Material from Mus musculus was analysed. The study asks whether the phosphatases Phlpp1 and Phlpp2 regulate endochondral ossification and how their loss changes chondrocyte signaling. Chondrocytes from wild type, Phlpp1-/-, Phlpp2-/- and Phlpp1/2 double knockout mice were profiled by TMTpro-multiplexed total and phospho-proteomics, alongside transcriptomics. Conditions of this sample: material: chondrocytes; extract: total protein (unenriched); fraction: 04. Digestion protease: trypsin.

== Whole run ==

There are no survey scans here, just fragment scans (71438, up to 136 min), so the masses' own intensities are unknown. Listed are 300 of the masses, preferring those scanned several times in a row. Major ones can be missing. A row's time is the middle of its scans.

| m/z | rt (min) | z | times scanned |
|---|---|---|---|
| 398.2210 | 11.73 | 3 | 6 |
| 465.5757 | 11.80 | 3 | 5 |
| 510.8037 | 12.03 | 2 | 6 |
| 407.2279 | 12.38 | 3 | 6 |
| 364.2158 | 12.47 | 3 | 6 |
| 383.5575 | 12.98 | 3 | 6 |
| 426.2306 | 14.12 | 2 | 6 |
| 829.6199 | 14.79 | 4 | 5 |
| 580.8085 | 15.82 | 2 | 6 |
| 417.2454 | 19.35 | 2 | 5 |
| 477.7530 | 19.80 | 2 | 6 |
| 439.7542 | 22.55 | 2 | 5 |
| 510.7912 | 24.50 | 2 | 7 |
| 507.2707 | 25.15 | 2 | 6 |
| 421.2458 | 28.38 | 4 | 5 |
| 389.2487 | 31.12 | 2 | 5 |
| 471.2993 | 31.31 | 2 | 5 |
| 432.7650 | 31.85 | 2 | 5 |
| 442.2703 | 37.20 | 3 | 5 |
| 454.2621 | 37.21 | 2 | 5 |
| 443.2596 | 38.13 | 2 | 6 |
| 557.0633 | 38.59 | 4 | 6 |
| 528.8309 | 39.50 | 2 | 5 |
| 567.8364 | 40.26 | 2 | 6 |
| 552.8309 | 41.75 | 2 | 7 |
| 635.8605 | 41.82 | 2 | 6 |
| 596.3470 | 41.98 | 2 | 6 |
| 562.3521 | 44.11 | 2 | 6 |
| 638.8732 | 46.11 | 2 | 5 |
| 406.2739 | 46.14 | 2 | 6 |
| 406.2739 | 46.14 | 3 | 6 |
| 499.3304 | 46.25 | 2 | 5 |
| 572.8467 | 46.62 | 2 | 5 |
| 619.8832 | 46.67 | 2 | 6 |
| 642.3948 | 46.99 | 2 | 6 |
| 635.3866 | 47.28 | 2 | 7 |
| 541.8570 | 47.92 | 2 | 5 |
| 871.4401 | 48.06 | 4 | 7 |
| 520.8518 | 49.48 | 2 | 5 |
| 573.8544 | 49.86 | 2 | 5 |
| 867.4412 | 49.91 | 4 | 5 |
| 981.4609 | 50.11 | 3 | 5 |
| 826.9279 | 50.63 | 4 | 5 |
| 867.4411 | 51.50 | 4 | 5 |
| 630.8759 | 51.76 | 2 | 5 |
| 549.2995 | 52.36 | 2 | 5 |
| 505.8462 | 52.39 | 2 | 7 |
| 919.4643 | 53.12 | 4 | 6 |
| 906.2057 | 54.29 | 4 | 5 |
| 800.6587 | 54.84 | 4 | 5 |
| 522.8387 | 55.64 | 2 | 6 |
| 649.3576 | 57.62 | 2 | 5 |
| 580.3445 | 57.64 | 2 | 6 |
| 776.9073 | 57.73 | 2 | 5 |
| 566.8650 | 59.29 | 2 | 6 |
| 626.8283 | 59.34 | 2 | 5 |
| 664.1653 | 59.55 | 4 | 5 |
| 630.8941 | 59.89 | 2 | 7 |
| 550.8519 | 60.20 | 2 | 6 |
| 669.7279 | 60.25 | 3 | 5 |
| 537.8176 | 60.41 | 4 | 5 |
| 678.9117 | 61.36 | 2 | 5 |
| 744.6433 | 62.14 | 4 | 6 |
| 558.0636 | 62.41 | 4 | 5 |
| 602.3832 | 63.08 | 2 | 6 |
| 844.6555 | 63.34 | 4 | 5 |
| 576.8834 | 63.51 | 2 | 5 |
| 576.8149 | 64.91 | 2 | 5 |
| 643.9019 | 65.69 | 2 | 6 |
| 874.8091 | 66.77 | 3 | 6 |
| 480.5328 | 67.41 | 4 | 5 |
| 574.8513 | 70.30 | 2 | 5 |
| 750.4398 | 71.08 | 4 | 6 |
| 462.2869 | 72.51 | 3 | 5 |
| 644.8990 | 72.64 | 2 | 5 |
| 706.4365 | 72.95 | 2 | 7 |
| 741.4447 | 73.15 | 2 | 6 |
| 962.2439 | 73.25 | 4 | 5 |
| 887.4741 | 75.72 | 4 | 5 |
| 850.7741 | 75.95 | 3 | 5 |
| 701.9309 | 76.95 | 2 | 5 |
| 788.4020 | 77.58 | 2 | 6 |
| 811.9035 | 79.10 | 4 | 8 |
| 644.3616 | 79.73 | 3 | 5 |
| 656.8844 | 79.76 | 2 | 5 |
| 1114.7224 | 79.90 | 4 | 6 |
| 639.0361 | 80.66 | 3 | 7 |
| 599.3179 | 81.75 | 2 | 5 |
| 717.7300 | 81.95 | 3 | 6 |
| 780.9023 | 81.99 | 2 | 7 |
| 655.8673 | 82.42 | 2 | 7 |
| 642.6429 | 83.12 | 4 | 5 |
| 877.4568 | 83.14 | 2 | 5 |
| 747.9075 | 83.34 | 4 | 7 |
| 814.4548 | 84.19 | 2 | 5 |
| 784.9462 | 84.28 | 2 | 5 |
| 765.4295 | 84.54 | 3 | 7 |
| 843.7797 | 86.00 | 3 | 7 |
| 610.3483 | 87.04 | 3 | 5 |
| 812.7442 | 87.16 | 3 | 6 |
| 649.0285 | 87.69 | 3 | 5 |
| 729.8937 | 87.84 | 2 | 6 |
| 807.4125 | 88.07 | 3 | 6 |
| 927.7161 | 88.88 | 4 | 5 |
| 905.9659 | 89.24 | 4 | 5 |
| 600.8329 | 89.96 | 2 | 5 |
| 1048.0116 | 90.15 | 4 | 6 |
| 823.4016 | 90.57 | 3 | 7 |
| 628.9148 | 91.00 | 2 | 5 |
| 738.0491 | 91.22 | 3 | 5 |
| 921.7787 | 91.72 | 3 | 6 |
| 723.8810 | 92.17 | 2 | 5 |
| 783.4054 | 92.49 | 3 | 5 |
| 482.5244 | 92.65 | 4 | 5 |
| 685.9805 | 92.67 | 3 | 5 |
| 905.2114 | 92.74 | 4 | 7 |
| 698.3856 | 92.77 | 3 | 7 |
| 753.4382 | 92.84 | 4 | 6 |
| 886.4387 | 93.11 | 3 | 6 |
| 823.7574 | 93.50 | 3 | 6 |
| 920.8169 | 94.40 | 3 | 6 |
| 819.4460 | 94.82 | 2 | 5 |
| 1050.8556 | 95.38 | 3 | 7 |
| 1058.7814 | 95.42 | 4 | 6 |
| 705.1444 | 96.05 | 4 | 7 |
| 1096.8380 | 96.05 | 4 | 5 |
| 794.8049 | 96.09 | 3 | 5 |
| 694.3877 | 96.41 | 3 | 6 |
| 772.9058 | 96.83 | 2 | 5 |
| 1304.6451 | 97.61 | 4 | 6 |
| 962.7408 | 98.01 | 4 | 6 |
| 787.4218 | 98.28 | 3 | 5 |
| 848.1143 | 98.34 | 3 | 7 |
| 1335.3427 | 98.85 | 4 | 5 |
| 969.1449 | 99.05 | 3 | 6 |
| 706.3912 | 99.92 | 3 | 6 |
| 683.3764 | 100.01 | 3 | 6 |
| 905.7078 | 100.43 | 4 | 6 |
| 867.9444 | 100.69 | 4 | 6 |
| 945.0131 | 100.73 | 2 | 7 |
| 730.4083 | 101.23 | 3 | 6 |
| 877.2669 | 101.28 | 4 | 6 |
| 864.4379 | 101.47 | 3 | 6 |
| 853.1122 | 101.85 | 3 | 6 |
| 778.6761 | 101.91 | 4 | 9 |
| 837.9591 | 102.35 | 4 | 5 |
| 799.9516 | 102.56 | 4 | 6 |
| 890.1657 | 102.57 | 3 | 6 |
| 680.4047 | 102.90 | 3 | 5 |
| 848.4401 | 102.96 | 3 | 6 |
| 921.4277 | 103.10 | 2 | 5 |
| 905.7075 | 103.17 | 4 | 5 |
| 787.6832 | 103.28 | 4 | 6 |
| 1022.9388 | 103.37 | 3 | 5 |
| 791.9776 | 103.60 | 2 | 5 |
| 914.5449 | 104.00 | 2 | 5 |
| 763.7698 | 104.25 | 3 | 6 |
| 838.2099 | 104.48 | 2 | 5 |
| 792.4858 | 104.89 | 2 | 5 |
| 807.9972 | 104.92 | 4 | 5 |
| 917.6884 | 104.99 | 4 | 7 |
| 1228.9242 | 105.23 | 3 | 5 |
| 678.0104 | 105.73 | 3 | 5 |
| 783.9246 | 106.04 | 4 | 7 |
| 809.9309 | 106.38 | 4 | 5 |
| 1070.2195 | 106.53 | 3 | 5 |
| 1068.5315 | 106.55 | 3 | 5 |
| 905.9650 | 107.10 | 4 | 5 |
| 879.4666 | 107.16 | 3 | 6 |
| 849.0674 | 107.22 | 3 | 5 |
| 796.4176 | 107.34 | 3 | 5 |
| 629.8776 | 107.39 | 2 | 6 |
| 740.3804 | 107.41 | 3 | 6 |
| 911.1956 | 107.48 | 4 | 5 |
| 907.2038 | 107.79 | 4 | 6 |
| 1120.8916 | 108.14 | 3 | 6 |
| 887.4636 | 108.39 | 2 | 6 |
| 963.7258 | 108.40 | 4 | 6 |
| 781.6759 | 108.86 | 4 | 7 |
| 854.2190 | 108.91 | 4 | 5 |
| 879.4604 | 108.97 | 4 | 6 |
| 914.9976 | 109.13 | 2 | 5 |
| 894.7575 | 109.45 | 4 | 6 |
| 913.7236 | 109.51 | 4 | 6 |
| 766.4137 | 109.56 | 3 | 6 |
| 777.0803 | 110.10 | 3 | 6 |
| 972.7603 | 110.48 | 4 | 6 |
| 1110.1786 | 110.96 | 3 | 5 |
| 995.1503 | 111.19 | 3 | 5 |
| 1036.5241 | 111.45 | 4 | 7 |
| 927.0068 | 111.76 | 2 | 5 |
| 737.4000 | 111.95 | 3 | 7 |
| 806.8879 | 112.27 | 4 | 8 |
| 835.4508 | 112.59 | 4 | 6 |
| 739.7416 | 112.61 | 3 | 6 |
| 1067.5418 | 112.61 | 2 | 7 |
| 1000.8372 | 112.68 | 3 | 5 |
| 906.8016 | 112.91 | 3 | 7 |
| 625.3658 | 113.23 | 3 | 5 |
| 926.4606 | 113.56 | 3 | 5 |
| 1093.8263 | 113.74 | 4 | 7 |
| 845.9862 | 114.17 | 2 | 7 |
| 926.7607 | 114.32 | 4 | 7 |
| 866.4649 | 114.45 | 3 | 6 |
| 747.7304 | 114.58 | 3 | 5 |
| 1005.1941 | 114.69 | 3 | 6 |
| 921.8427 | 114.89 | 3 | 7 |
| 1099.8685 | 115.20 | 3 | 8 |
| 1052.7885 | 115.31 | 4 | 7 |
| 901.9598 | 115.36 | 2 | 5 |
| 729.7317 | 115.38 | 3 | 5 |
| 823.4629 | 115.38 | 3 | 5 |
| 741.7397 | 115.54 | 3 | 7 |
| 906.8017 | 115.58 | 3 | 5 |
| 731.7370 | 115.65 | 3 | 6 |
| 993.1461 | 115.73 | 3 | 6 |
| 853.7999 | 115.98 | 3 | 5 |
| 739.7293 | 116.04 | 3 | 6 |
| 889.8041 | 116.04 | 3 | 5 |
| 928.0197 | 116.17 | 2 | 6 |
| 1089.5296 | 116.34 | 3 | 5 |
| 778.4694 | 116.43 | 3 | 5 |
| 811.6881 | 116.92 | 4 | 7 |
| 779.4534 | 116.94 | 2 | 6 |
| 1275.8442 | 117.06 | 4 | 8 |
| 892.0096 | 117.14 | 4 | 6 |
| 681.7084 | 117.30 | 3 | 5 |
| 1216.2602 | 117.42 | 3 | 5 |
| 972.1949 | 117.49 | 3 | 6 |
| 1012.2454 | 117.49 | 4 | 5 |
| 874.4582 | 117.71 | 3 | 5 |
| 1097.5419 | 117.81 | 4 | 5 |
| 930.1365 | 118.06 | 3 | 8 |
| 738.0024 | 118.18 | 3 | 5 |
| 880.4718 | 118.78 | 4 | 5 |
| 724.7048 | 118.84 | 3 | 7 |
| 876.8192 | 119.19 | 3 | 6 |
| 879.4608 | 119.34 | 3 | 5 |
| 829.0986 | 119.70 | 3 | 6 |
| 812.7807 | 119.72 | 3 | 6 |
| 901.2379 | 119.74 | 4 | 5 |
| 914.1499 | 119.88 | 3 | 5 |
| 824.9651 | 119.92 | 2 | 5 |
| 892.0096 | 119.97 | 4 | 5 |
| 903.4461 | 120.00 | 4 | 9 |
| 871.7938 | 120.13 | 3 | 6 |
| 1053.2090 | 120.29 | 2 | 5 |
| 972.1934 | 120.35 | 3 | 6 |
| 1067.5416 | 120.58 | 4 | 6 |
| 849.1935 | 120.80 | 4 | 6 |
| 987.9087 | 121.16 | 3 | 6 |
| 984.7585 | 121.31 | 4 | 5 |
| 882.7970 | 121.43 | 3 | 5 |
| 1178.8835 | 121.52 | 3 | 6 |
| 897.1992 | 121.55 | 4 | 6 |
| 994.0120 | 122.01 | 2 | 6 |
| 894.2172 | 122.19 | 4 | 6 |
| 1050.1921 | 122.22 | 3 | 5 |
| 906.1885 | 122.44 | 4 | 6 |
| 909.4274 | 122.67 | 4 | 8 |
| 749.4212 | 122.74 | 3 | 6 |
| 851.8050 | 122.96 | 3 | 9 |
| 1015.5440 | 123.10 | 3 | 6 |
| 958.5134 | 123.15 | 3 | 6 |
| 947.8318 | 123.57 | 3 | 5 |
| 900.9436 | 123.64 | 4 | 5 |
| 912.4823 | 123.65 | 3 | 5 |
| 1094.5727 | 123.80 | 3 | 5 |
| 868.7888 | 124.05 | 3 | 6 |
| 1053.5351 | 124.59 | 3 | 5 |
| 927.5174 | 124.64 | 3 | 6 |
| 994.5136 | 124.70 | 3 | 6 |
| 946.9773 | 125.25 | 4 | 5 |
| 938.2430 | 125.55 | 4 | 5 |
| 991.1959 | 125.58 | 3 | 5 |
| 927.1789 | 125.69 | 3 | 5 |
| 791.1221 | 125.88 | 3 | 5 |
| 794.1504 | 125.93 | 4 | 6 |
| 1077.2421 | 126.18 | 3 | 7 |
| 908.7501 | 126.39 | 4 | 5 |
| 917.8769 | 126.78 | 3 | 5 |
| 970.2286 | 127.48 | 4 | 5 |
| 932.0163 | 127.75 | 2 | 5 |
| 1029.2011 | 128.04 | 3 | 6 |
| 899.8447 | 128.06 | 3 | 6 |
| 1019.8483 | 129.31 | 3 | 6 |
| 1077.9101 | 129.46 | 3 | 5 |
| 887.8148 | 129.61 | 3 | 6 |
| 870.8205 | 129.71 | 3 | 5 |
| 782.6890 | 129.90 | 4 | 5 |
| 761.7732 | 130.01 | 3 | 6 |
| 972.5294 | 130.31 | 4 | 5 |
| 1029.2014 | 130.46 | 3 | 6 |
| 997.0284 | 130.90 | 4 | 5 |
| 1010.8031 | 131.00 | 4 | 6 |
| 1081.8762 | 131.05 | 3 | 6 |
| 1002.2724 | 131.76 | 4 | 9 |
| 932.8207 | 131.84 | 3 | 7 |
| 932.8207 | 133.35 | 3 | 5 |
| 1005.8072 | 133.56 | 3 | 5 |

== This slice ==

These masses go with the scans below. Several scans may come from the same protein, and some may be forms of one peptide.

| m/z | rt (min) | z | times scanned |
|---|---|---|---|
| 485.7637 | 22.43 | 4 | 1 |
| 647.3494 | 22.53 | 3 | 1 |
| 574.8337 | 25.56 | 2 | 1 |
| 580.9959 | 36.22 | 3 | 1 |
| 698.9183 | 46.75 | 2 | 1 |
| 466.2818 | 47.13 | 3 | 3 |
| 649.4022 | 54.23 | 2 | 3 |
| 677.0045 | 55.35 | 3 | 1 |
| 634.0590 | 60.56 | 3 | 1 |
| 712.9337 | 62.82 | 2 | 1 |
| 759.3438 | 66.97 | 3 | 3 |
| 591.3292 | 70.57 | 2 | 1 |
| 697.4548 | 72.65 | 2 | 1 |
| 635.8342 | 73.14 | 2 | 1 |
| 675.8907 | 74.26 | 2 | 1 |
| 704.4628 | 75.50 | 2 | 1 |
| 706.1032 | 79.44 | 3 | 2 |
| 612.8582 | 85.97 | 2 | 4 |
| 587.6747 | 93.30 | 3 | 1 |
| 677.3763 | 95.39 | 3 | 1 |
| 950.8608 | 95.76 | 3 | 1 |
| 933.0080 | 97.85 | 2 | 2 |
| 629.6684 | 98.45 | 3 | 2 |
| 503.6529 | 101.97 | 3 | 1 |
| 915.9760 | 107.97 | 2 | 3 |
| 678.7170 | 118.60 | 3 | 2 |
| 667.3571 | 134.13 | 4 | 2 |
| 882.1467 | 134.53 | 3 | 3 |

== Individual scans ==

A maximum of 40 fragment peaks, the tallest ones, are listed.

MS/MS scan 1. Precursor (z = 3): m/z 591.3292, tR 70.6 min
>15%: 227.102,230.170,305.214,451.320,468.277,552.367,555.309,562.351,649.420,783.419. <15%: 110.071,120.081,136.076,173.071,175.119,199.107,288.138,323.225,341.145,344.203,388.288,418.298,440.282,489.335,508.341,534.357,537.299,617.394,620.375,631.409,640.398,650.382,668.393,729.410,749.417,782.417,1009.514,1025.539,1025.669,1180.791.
Best hit: [+304.2071]-YSLDPENPTK[+304.2071]
Certainty: 0.99
From: Large ribosomal subunit protein uL22 (Rpl17, Q9CPR4)
Marked peaks: 451.320 y1, 552.367 y2, 649.420 y3, 468.277 b1, 555.309 b2, 668.393 b3, 783.419 b4, 1009.514 b6, 534.357 y2-H2O, 631.409 y3-H2O, 537.299 b2-H2O, 650.382 b3-H2O, 440.282 a1, 640.398 a3, 199.107 int PT, 227.102 int PE, 341.145 int PEN, 136.076 Imm-Y, 305.214 cleaved tag

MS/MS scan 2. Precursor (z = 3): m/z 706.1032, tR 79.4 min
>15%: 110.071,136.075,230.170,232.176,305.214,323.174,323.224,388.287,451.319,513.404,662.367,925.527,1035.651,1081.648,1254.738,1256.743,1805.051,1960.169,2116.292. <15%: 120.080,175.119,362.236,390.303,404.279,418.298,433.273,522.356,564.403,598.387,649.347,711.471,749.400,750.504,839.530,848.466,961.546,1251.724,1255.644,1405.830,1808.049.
Best hit: [+304.2071]-GASEK[+304.2071]PVQLFK[+304.2071]
Certainty: 0.99
From: WD repeat-containing protein 89 (Wdr89, Q9D0R9)
Marked peaks: 451.319 y1, 598.387 y2, 711.471 y3, 839.530 y4, 1035.651 y6, 362.236 b1, 433.273 b2, 649.347 b4, 1081.648 b5, 1405.830 b8, 2116.292 precursor, 120.080 Imm-F, 305.214 cleaved tag

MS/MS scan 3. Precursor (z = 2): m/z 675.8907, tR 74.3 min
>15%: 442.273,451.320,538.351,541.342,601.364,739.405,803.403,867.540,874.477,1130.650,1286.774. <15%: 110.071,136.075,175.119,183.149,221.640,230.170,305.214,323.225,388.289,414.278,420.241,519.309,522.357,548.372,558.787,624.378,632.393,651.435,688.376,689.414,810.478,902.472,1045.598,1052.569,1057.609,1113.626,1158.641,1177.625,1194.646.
Best hit: [+304.2071]-DVLGM[+15.9949]QVLR
Certainty: 0.90
From: Glyoxalase domain-containing protein 4 (Glod4, Q9CPV4)
Marked peaks: 175.119 y1, 420.241 b1, 519.309 b2, 632.393 b3, 689.414 b4, 867.540 y8-CH4SO, 1158.641 b8-H2O, 305.214 cleaved tag

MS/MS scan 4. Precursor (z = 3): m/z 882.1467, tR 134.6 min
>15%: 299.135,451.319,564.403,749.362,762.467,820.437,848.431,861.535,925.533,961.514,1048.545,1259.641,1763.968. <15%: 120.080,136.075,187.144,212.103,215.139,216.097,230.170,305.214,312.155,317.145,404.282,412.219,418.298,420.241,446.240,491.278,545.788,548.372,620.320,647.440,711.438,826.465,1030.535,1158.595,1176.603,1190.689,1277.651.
Best hit: [+304.2071]-DAEEVISQTIDTIVDM[+15.9949]IK[+304.2071]
Certainty: 0.99
From: Collagen alpha-1(VI) chain (Col6a1, Q04857)
Marked peaks: 451.319 y1, 564.403 y2, 711.438 y3, 826.465 y4, 925.533 y5, 420.241 b1, 491.278 b2, 620.320 b3, 749.362 b4, 848.431 b5, 961.514 b6, 1048.545 b7, 1176.603 b8, 1277.651 b9, 647.440 y3-CH4SO, 762.467 y4-CH4SO, 861.535 y5-CH4SO, 1190.689 y8-CH4SO, 1030.535 b7-H2O, 1158.595 b8-H2O, 1259.641 b9-H2O, 820.437 a5, 187.144 int TI-CO, 215.139 int TI, 216.097 int SQ, 299.135 int SQT-H2O, 317.145 int SQT, 305.214 cleaved tag

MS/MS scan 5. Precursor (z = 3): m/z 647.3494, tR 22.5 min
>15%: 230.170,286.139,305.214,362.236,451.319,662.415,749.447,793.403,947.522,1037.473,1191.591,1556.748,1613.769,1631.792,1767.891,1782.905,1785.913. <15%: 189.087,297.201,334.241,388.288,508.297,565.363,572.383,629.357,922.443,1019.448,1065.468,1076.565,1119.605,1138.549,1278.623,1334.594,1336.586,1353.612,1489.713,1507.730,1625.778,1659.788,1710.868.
Best hit: K[+304.2071]RNEDEDSPNK[+304.2071]
Certainty: 0.80
Close rivals: [+304.2071]-KRNEDEDSPNK[+304.2071], 0.15
The fragments leave the site open.
From: Large ribosomal subunit protein eL31 (Rpl31, P62900)
Marked peaks under the best match: 451.319 y1, 565.363 y2, 662.415 y3, 749.447 y4, 1507.730 y10, 947.522 b5, 1076.565 b6, 1191.591 b7, 1278.623 b8, 1489.713 b10, 1334.594 y9-NH3, 572.383 b2-NH3, 305.214 cleaved tag

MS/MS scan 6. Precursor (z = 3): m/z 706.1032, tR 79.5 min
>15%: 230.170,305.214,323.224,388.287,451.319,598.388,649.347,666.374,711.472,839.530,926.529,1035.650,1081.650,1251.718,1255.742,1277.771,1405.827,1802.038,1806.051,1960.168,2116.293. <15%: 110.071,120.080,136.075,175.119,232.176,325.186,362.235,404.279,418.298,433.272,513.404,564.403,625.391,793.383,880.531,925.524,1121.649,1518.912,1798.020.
Same precursor as scan 2 and at about the same time. Recurring here: scan 2's b4, b5, b8, y1, y2, y3, y4 and y6.
Best hit: [+304.2071]-GASEK[+304.2071]PVQLFK[+304.2071]
Certainty: 0.99
From: WD repeat-containing protein 89 (Wdr89, Q9D0R9)
Marked peaks: 451.319 y1, 598.388 y2, 711.472 y3, 839.530 y4, 1035.650 y6, 362.235 b1, 433.272 b2, 649.347 b4, 1081.650 b5, 1277.771 b7, 1405.827 b8, 1518.912 b9, 2116.293 precursor, 325.186 int PVQ, 120.080 Imm-F, 305.214 cleaved tag

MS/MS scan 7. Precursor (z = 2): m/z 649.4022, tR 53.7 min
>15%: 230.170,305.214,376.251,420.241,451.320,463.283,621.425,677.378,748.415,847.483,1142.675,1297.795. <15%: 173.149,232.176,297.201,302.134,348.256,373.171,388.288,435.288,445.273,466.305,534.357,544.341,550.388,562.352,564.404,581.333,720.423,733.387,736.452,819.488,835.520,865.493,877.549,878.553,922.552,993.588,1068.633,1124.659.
Best hit: [+304.2071]-ASVDAVK[+304.2071]
Certainty: 0.99
From: Collagen alpha-1(VI) chain (Col6a1, Q04857)
Marked peaks: 451.320 y1, 550.388 y2, 621.425 y3, 736.452 y4, 835.520 y5, 922.552 y6, 376.251 b1, 463.283 b2, 562.352 b3, 677.378 b4, 748.415 b5, 847.483 b6, 445.273 b2-H2O, 544.341 b3-H2O, 348.256 a1, 435.288 a2, 534.357 a3, 720.423 a5, 819.488 a6, 1297.795 precursor, 302.134 int SVD, 373.171 int SVDA, 305.214 cleaved tag

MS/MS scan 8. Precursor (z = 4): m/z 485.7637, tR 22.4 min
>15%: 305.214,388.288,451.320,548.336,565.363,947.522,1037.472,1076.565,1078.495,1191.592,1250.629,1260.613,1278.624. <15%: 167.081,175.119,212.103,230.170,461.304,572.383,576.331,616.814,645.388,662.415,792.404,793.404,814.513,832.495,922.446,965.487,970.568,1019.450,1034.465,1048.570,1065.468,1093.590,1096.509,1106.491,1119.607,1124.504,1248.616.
Best hit: K[+304.2071]RNEDEDSPNK[+304.2071]
Certainty: 0.80
Close rivals: [+304.2071]-KRNEDEDSPNK[+304.2071], 0.15
The fragments leave the site open.
From: Large ribosomal subunit protein eL31 (Rpl31, P62900)
Marked peaks under the best match: 451.320 y1, 565.363 y2, 662.415 y3, 832.495 b4, 947.522 b5, 1076.565 b6, 1191.592 b7, 1278.624 b8, 548.336 y2-NH3, 645.388 y3-NH3, 572.383 b2-NH3, 1260.613 b8-H2O, 1048.570 a6, 1250.629 a8, 212.103 int PN, 305.214 cleaved tag

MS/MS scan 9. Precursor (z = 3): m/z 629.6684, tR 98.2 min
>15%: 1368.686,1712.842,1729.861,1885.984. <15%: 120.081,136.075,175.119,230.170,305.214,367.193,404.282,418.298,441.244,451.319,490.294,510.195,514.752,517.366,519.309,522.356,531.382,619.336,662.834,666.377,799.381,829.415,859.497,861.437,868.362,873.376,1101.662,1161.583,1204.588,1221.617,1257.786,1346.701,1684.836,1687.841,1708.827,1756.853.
Best hit: [+304.2071]-VDFPQDQLATLTGR, carrying a sodium ion in place of a proton (+21.982 Da) at an undetermined site
Certainty: 0.40
From: Malate dehydrogenase, mitochondrial (Mdh2, P08249), if the peptide is right
Marked peaks: 175.119 y1, 859.497 y8, 1221.617 y11, 1368.686 y12, 404.282 b1, 519.309 b2, 666.377 b3, 1204.588 y11-NH3, 510.195 int FPQD[+21.9819], 120.081 Imm-F, 305.214 cleaved tag

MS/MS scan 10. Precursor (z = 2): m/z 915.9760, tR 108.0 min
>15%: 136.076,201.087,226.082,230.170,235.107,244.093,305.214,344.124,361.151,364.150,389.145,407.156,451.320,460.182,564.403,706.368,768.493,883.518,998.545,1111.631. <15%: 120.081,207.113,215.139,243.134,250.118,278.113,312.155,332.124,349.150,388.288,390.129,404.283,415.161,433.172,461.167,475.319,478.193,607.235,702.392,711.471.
Best hit: ENYAELLDDGFLK[+304.2071]
Certainty: 0.99
From: Collagen alpha-1(VI) chain (Col6a1, Q04857)
Marked peaks: 451.320 y1, 564.403 y2, 711.471 y3, 768.493 y4, 883.518 y5, 998.545 y6, 1111.631 y7, 244.093 b2, 407.156 b3, 478.193 b4, 607.235 b5, 226.082 b2-H2O, 389.145 b3-H2O, 390.129 b3-NH3, 460.182 b4-H2O, 461.167 b4-NH3, 201.087 int AE, 207.113 int YA-CO, 215.139 int EL-CO, 235.107 int YA, 243.134 int EL, 250.118 int NY-CO, 278.113 int NY, 349.150 int NYA, 364.150 int YAE, 120.081 Imm-F, 136.076 Imm-Y, 305.214 cleaved tag

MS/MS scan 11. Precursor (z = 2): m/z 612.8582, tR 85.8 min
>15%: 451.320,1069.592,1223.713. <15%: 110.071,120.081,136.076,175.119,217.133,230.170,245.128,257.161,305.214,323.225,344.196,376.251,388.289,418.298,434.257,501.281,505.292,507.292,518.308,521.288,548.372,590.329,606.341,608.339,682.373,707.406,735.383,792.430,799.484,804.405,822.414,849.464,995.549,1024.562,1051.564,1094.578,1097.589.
Best hit: [+304.2071]-AMTVPFVR
Certainty: 0.98
From: Trifunctional enzyme subunit alpha, mitochondrial (Hadha, Q8BMS1)
Marked peaks: 175.119 y1, 518.308 y4, 849.464 y7, 376.251 b1, 507.292 b2, 608.339 b3, 707.406 b4, 257.161 y2-NH3, 501.281 y4-NH3, 590.329 b3-H2O, 344.196 int VPF, 120.081 Imm-F, 305.214 cleaved tag

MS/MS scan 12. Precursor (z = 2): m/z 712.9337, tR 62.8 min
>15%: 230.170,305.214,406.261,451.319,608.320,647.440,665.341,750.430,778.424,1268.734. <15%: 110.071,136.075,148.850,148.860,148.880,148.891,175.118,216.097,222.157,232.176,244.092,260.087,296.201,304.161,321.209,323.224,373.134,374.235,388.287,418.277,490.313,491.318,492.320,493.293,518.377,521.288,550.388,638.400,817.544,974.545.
Best hit: [+304.2071]-TSDGIPVK[+304.2071]
Certainty: 0.99
From: RNA binding motif protein 6 (Rbm6, S4R1W5)
Marked peaks: 451.319 y1, 550.388 y2, 647.440 y3, 817.544 y5, 406.261 b1, 493.293 b2, 608.320 b3, 665.341 b4, 778.424 b5, 974.545 b7, 750.430 a5, 260.087 int SDG, 305.214 cleaved tag

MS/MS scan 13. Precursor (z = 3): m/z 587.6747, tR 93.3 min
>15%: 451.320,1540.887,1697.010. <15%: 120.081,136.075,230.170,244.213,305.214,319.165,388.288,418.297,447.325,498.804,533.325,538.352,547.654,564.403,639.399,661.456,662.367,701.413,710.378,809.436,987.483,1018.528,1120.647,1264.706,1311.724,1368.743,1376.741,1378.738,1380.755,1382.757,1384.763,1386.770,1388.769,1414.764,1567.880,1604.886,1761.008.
Best hit: [+304.2071]-M[+15.9949]IAEAIPELK[+304.2071] with a sodium ion in place of a proton (+21.982 Da) (unlocalised)
Certainty: 0.25
From: Malate dehydrogenase, mitochondrial (Mdh2, P08249), if the peptide is right
Marked peaks: 451.320 y1, 564.403 y2, 498.804 y6++, 701.413 b4-CH4SO, 1761.008 precursor, 305.214 cleaved tag

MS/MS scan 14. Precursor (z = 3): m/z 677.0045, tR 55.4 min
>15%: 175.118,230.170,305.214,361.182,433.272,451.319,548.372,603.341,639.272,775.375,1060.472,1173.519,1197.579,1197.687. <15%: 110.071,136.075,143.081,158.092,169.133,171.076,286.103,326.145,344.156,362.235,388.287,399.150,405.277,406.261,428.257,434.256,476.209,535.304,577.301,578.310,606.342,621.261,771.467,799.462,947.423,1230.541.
Best hit: [+304.2071]-GAP[+15.9949]GPVGP[+15.9949]P[+15.9949]GDP[+15.9949]GLMGER
Certainty: 0.60
Close rivals: [+304.2071]-GAP[+15.9949]GPVGP[+15.9949]P[+15.9949]GDPGLM[+15.9949]GER, 0.10
The fragments leave the site open.
From: Collagen alpha-1(VI) chain (Col6a1, Q04857), if the peptide is right
Marked peaks under the best match: 175.118 y1, 361.182 y3, 775.375 y7, 947.423 y9, 1060.472 y10, 1173.519 y11, 1230.541 y12, 362.235 b1, 433.272 b2, 603.341 b4, 799.462 b6, 158.092 y1-NH3, 344.156 y3-NH3, 405.277 a2, 771.467 a6, 143.081 int P[+15.9949]G-CO, 171.076 int P[+15.9949]G, 286.103 int P[+15.9949]GD, 399.150 int P[+15.9949]P[+15.9949]GD, 305.214 cleaved tag

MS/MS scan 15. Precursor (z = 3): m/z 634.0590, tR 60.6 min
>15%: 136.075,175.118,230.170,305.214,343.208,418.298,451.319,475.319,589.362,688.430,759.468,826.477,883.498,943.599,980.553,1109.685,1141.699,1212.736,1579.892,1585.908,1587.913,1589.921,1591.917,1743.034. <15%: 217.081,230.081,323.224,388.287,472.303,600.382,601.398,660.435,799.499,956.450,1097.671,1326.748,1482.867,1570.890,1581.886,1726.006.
Best hit: [+304.2071]-LGNVAPTPAK[+304.2071]PAR
Certainty: 0.99
From: Treacle protein (Tcof1, O08784)
Marked peaks: 175.118 y1, 343.208 y3, 943.599 y6, 472.303 y6++, 1141.699 y8, 1212.736 y9, 1482.867 y12, 418.298 b1, 475.319 b2, 589.362 b3, 688.430 b4, 759.468 b5, 660.435 a4, 601.398 int PAK[+304.2071], 799.499 int PTPAK[+304.2071], 305.214 cleaved tag

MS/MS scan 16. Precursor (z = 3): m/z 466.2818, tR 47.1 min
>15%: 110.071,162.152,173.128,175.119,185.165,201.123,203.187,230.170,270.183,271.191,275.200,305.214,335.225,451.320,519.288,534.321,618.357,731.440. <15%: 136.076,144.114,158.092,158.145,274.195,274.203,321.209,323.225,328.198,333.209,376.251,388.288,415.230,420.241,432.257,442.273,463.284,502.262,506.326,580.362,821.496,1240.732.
Best hit: [+304.2071]-ASAVSPEK[+304.2071]
Certainty: 0.90
From: Treacle protein (Tcof1, O08784)
Marked peaks: 451.320 y1, 580.362 y2, 432.257 y5++, 376.251 b1, 463.284 b2, 534.321 b3, 506.326 a3, 305.214 cleaved tag

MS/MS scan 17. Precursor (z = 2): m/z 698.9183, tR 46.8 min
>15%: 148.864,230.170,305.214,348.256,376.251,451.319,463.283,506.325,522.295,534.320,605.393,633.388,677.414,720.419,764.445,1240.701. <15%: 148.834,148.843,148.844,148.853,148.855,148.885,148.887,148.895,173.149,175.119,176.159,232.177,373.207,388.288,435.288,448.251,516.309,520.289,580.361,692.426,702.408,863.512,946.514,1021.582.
The same neutral mass as scan 16, in a different charge state and at about the same time. The peaks in common include that scan's b1, b2, b3, y1 and y2.
Best hit: [+304.2071]-ASAVSPEK[+304.2071]
Certainty: 0.99
From: Treacle protein (Tcof1, O08784)
Marked peaks: 451.319 y1, 580.361 y2, 677.414 y3, 764.445 y4, 863.512 y5, 1021.582 y7, 376.251 b1, 463.283 b2, 534.320 b3, 633.388 b4, 720.419 b5, 946.514 b7, 516.309 b3-H2O, 702.408 b5-H2O, 348.256 a1, 435.288 a2, 506.325 a3, 605.393 a4, 692.426 a5, 305.214 cleaved tag

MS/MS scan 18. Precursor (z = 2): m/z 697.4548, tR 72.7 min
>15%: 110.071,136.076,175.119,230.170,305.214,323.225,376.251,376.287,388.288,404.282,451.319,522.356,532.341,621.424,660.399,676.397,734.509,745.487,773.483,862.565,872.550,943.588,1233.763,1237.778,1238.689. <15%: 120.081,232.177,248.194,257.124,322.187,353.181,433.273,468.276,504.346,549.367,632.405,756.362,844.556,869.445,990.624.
Best hit: [+304.2071]-VQQLVAK[+304.2071]
Certainty: 0.99
From: Lipid droplet-regulating VLDL assembly factor AUP1 (Aup1, P70295)
Marked peaks: 451.319 y1, 522.356 y2, 621.424 y3, 734.509 y4, 862.565 y5, 990.624 y6, 404.282 b1, 532.341 b2, 660.399 b3, 773.483 b4, 872.550 b5, 943.588 b6, 376.287 a1, 504.346 a2, 632.405 a3, 745.487 a4, 844.556 a5, 257.124 int QQ, 305.214 cleaved tag

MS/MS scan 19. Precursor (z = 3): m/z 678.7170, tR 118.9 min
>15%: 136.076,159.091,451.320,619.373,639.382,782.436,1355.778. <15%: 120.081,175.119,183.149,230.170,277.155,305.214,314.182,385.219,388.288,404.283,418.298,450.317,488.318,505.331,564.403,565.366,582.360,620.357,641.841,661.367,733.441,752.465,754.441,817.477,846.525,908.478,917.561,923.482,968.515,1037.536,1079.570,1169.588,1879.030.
Best hit: [+304.2071]-SLNYWSNLLGMK[+304.2071]
Certainty: 0.98
From: Glyoxalase domain-containing protein 4 (Glod4, Q9CPV4)
Marked peaks: 451.320 y1, 582.360 y2, 639.382 y3, 752.465 y4, 505.331 b2, 619.373 b3, 782.436 b4, 968.515 b5, 1169.588 b7, 1037.536 b6-H2O, 754.441 a4, 136.076 Imm-Y, 159.091 Imm-W, 305.214 cleaved tag

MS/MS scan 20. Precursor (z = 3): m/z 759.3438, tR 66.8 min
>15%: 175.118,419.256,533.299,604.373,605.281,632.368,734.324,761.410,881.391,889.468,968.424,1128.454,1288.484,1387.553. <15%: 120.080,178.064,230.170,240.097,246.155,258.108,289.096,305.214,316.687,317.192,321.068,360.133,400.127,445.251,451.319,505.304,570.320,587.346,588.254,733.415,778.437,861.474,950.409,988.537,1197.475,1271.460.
Best hit: [+304.2071]-NNVEQVC[+57.0215]C[+57.0215]SFEC[+57.0215]QAAR
Certainty: 0.99
From: Collagen alpha-1(VI) chain (Col6a1, Q04857)
Marked peaks: 175.118 y1, 246.155 y2, 317.192 y3, 445.251 y4, 605.281 y5, 734.324 y6, 881.391 y7, 968.424 y8, 1128.454 y9, 1288.484 y10, 1387.553 y11, 419.256 b1, 533.299 b2, 632.368 b3, 761.410 b4, 889.468 b5, 988.537 b6, 588.254 y5-NH3, 950.409 y8-H2O, 1271.460 y10-NH3, 505.304 a2, 604.373 a3, 733.415 a4, 861.474 a5, 240.097 int EQ-H2O, 258.108 int EQ, 289.096 int C[+57.0215]Q, 321.068 int C[+57.0215]C[+57.0215], 360.133 int C[+57.0215]QA, 120.080 Imm-F, 305.214 cleaved tag

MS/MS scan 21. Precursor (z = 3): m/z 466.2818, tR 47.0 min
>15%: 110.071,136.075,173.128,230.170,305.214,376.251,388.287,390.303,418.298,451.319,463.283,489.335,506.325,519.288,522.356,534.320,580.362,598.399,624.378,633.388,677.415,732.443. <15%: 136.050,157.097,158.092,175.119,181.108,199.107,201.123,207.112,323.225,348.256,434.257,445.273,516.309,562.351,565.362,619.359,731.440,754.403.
The same precursor as scan 16 and at about the same time. Recurring here: that scan's b1, b2, b3, y1 and y2.
Best hit: [+304.2071]-ASAVSPEK[+304.2071]
Certainty: 0.99
From: Treacle protein (Tcof1, O08784)
Marked peaks: 451.319 y1, 580.362 y2, 677.415 y3, 376.251 b1, 463.283 b2, 534.320 b3, 633.388 b4, 562.351 y2-H2O, 445.273 b2-H2O, 516.309 b3-H2O, 348.256 a1, 506.325 a3, 305.214 cleaved tag

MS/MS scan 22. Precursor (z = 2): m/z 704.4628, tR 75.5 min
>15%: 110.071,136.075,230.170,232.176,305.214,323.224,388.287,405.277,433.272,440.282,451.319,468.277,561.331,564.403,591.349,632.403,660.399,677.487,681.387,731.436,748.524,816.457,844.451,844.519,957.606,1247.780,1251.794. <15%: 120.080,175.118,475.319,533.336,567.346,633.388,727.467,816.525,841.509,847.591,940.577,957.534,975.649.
Best hit: [+304.2071]-QQVALLK[+304.2071]
Certainty: 0.99
From: Aminoacyl tRNA synthase complex-interacting multifunctional protein 1 (Aimp1, P31230)
Marked peaks: 451.319 y1, 564.403 y2, 677.487 y3, 748.524 y4, 847.591 y5, 975.649 y6, 433.272 b1, 561.331 b2, 660.399 b3, 731.436 b4, 844.519 b5, 957.606 b6, 940.577 b6-NH3, 405.277 a1, 533.336 a2, 632.403 a3, 816.525 a5, 305.214 cleaved tag

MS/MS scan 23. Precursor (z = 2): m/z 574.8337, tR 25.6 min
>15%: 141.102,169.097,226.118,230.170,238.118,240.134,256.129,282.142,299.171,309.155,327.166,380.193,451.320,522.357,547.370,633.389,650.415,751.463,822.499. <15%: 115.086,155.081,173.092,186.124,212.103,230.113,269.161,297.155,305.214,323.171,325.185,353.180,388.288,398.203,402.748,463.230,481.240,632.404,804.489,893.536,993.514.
Best hit: TGPAATQAK[+304.2071]
Certainty: 0.99
From: Treacle protein (Tcof1, O08784)
Marked peaks: 451.320 y1, 522.357 y2, 650.415 y3, 751.463 y4, 822.499 y5, 893.536 y6, 256.129 b3, 327.166 b4, 398.203 b5, 632.404 y3-H2O, 633.389 y3-NH3, 804.489 y5-H2O, 402.748 y5-H2O++, 238.118 b3-H2O, 309.155 b4-H2O, 380.193 b5-H2O, 481.240 b6-H2O, 299.171 a4, 141.102 int PA-CO, 155.081 int GP, 169.097 int PA, 173.092 int AT, 212.103 int TQ-H2O, 226.118 int GPA, 230.113 int TQ, 240.134 int PAA, 297.155 int GPAA, 305.214 cleaved tag

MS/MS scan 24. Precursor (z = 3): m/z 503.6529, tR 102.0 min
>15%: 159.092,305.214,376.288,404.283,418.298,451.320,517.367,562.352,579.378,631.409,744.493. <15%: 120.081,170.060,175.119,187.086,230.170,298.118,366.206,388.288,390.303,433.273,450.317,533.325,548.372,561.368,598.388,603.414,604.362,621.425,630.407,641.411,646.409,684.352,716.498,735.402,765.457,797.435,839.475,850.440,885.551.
Best hit: [+304.2071]-VLNLWQK[+304.2071]
Certainty: 0.99
From: SR-related and CTD-associated factor 4 (Scaf4, Q7TSH6) (or a close relative)
Marked peaks: 451.320 y1, 579.378 y2, 765.457 y3, 404.283 b1, 517.367 b2, 631.409 b3, 744.493 b4, 561.368 y2-H2O, 562.352 y2-NH3, 376.288 a1, 603.414 a3, 716.498 a4, 159.092 Imm-W, 305.214 cleaved tag

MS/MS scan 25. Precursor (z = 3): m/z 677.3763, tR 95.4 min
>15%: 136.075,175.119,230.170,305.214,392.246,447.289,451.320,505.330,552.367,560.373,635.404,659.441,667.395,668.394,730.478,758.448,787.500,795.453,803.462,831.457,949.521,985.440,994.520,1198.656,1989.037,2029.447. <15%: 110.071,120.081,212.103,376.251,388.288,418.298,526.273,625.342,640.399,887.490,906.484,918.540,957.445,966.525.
Best hit: [+304.2071]-AALVAGMYPNLVHVDR
Certainty: 0.99
From: 3'-5' RNA helicase YTHDC2 (Ythdc2, B2RR83)
Marked peaks: 175.119 y1, 526.273 y4, 625.342 y5, 949.521 y8, 376.251 b1, 447.289 b2, 560.373 b3, 659.441 b4, 730.478 b5, 787.500 b6, 918.540 b7, 110.071 Imm-H, 136.075 Imm-Y, 305.214 cleaved tag

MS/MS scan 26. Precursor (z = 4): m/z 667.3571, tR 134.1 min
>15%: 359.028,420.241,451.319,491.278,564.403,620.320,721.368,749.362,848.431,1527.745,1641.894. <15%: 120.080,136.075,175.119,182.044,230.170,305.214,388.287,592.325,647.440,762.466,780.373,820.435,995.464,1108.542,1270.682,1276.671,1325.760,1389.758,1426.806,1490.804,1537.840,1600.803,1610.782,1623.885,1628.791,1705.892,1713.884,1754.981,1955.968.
Compared with scan 4, this peptide measures about 21.98 Da heavier. Recurring here: that scan's b1, b2, b3, b4, b5, y1 and y2.
Best hit: [+304.2071]-DAEEVISQTIDTIVDM[+15.9949]IK[+304.2071] with a sodium ion in place of a proton (+21.982 Da) (unlocalised)
Certainty: 0.90
From: Collagen alpha-1(VI) chain (Col6a1, Q04857)
Marked peaks: 451.319 y1, 564.403 y2, 1276.671 y8, 1389.758 y9, 1490.804 y10, 1705.892 y12, 420.241 b1, 491.278 b2, 620.320 b3, 749.362 b4, 848.431 b5, 1527.745 b11, 1628.791 b12, 1955.968 b15, 647.440 y3-CH4SO, 762.466 y4-CH4SO, 1325.760 y9-CH4SO, 1426.806 y10-CH4SO, 1641.894 y12-CH4SO, 1754.981 y13-CH4SO, 1610.782 b12-H2O, 592.325 a3, 721.368 a4, 820.435 a5, 1600.803 a12, 305.214 cleaved tag

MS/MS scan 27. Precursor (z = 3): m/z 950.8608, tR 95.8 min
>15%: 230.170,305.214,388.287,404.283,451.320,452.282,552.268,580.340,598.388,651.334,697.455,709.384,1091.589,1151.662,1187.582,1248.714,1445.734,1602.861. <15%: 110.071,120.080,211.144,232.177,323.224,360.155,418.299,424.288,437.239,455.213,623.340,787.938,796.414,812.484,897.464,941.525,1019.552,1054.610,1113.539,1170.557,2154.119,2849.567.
Best hit: [+304.2071]-FQESTSEGK[+304.2071]PPLEDVFK[+304.2071]
Certainty: 0.99
From: RNA binding motif protein 6 (Rbm6, S4R1W5)
Marked peaks: 451.320 y1, 598.388 y2, 697.455 y3, 812.484 y4, 941.525 y5, 1054.610 y6, 1151.662 y7, 1248.714 y8, 452.282 b1, 580.340 b2, 709.384 b3, 796.414 b4, 897.464 b5, 1113.539 b7, 1170.557 b8, 1602.861 b9, 2154.119 b14, 424.288 a1, 211.144 int PL, 437.239 int PPLE, 455.213 int PLED, 552.268 int PPLED, 651.334 int PPLEDV, 120.080 Imm-F, 305.214 cleaved tag

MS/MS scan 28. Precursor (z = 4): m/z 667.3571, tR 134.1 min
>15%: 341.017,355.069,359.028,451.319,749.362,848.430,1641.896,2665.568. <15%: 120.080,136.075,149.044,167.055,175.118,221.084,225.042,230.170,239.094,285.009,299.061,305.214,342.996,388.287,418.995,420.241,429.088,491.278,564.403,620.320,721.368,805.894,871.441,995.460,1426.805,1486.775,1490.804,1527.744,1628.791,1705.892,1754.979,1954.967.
The same precursor as scan 26 and at about the same time. The peaks in common include scan 26's b4, b5, b11, b12, y1, y2, y10 and y12.
Best hit: [+304.2071]-DAEEVISQTIDTIVDM[+15.9949]IK[+304.2071] and a sodium ion in place of a proton (+21.982 Da), position not fixed by the fragments
Certainty: 0.90
From: Collagen alpha-1(VI) chain (Col6a1, Q04857)
Marked peaks: 451.319 y1, 564.403 y2, 1490.804 y10, 1705.892 y12, 420.241 b1, 491.278 b2, 620.320 b3, 749.362 b4, 848.430 b5, 1527.744 b11, 1628.791 b12, 1426.805 y10-CH4SO, 1641.896 y12-CH4SO, 1754.979 y13-CH4SO, 721.368 a4, 305.214 cleaved tag

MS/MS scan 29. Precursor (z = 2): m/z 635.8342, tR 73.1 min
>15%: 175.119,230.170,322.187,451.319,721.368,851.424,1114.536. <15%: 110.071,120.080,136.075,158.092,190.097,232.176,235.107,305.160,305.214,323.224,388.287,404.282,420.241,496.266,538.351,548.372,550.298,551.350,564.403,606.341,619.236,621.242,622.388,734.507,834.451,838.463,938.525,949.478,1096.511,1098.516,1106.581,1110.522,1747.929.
Best hit: [+304.2071]-DVSDLDFR
Certainty: 0.99
From: RNA binding motif protein 6 (Rbm6, S4R1W5)
Marked peaks: 175.119 y1, 322.187 y2, 550.298 y4, 851.424 y7, 420.241 b1, 606.341 b3, 721.368 b4, 834.451 b5, 949.478 b6, 158.092 y1-NH3, 305.160 y2-NH3, 120.080 Imm-F, 305.214 cleaved tag

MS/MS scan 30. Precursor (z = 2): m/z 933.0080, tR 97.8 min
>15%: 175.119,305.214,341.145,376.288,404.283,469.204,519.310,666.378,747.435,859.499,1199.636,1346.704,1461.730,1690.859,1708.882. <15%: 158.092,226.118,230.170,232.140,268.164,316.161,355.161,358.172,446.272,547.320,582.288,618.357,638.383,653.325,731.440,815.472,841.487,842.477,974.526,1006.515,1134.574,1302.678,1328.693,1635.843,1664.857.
Best hit: [+304.2071]-VDFPQDQLATLTGR
Certainty: 0.99
From: Malate dehydrogenase, mitochondrial (Mdh2, P08249)
Marked peaks: 175.119 y1, 232.140 y2, 446.272 y4, 547.320 y5, 618.357 y6, 731.440 y7, 859.499 y8, 974.526 y9, 1199.636 y11, 1346.704 y12, 1461.730 y13, 404.283 b1, 519.310 b2, 666.378 b3, 1006.515 b6, 1134.574 b7, 158.092 y1-NH3, 316.161 y3-NH3, 841.487 y8-H2O, 842.477 y8-NH3, 1328.693 y12-H2O, 376.288 a1, 638.383 a3, 226.118 int PQ, 341.145 int PQD, 469.204 int PQDQ, 582.288 int PQDQL, 653.325 int PQDQLA, 305.214 cleaved tag

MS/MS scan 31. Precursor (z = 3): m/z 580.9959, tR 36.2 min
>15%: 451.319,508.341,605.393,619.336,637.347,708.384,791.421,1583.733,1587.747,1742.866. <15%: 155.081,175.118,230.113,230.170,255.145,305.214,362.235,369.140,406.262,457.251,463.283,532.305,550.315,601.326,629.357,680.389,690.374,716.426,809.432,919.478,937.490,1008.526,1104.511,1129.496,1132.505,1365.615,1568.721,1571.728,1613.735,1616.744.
Best hit: [+304.2071]-TGSSATQAQPGK[+304.2071]
Certainty: 0.99
From: Treacle protein (Tcof1, O08784)
Marked peaks: 451.319 y1, 508.341 y2, 605.393 y3, 406.262 b1, 463.283 b2, 550.315 b3, 637.347 b4, 708.384 b5, 809.432 b6, 937.490 b7, 1008.526 b8, 716.426 y4-NH3, 532.305 b3-H2O, 619.336 b4-H2O, 690.374 b5-H2O, 791.421 b6-H2O, 919.478 b7-H2O, 680.389 a5, 155.081 int PG, 230.113 int TQ, 305.214 cleaved tag

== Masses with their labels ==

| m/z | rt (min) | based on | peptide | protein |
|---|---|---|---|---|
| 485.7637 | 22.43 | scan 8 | K[+304.2071]RNEDEDSPNK[+304.2071] (site uncertain) | Rpl31 |
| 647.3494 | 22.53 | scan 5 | K[+304.2071]RNEDEDSPNK[+304.2071] (site uncertain) | Rpl31 |
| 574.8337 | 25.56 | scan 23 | TGPAATQAK[+304.2071] | Tcof1 |
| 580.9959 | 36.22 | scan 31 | [+304.2071]-TGSSATQAQPGK[+304.2071] | Tcof1 |
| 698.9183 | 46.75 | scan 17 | [+304.2071]-ASAVSPEK[+304.2071] | Tcof1 |
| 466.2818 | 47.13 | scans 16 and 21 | [+304.2071]-ASAVSPEK[+304.2071] | Tcof1 |
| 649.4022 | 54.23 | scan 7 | [+304.2071]-ASVDAVK[+304.2071] | Col6a1 |
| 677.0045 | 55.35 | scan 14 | [+304.2071]-GAP[+15.9949]GPVGP[+15.9949]P[+15.9949]GDP[+15.9949]GLMGER (uncertain) | Col6a1, if the peptide is right |
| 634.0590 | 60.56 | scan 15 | [+304.2071]-LGNVAPTPAK[+304.2071]PAR | Tcof1 |
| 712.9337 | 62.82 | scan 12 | [+304.2071]-TSDGIPVK[+304.2071] | Rbm6 |
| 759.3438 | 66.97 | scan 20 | [+304.2071]-NNVEQVC[+57.0215]C[+57.0215]SFEC[+57.0215]QAAR | Col6a1 |
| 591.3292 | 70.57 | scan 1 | [+304.2071]-YSLDPENPTK[+304.2071] | Rpl17 |
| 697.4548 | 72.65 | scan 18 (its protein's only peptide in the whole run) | [+304.2071]-VQQLVAK[+304.2071] | Aup1 (rests on one peptide) |
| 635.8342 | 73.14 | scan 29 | [+304.2071]-DVSDLDFR | Rbm6 |
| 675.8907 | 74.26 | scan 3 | [+304.2071]-DVLGM[+15.9949]QVLR | Glod4 |
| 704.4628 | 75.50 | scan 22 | [+304.2071]-QQVALLK[+304.2071] | Aimp1 |
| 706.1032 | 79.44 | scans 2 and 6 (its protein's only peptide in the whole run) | [+304.2071]-GASEK[+304.2071]PVQLFK[+304.2071] | Wdr89 (rests on one peptide) |
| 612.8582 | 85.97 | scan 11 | [+304.2071]-AMTVPFVR | Hadha |
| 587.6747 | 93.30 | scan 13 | [+304.2071]-M[+15.9949]IAEAIPELK[+304.2071] and a sodium ion in place of a proton (+21.982 Da), position not fixed by the fragments (only a guess) | Mdh2, if the peptide is right |
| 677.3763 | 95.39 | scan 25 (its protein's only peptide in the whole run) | [+304.2071]-AALVAGMYPNLVHVDR | Ythdc2 (rests on one peptide) |
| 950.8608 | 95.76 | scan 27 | [+304.2071]-FQESTSEGK[+304.2071]PPLEDVFK[+304.2071] | Rbm6 |
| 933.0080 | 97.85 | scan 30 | [+304.2071]-VDFPQDQLATLTGR | Mdh2 |
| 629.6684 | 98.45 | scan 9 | [+304.2071]-VDFPQDQLATLTGR and a sodium ion in place of a proton (+21.982 Da), position not fixed by the fragments (only a guess) | Mdh2, if the peptide is right |
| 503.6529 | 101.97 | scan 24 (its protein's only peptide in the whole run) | [+304.2071]-VLNLWQK[+304.2071] | Scaf4 (or a close relative) (rests on one peptide) |
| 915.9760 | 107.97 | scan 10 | ENYAELLDDGFLK[+304.2071] | Col6a1 |
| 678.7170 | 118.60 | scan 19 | [+304.2071]-SLNYWSNLLGMK[+304.2071] | Glod4 |
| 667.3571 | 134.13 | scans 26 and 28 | [+304.2071]-DAEEVISQTIDTIVDM[+15.9949]IK[+304.2071] plus a sodium ion in place of a proton (+21.982 Da), site not determined | Col6a1 |
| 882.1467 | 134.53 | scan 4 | [+304.2071]-DAEEVISQTIDTIVDM[+15.9949]IK[+304.2071] | Col6a1 |

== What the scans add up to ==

- Scans 3 and 19: 2 peptides of Glyoxalase domain-containing protein 4 (Glod4, Q9CPV4). These scans cover residues 25-33 and 151-162 of its 298 residues.
- Scans 4, 7, 10, 20, 26 and 28: 4 peptides of Collagen alpha-1(VI) chain (Col6a1, Q04857). These scans cover residues 114-120, 222-255 and 788-800 of its 1025 residues. Scan 14 may belong here too.
- Scans 12, 27 and 29: 3 peptides of RNA binding motif protein 6 (Rbm6, S4R1W5). These scans cover residues 219-226, 478-485 and 860-876 of its 1118 residues.
- Scans 15, 16, 17, 21, 23 and 31: 4 peptides of Treacle protein (Tcof1, O08784). These scans cover residues 242-254, 328-336, 807-818 and 1212-1219 of its 1320 residues.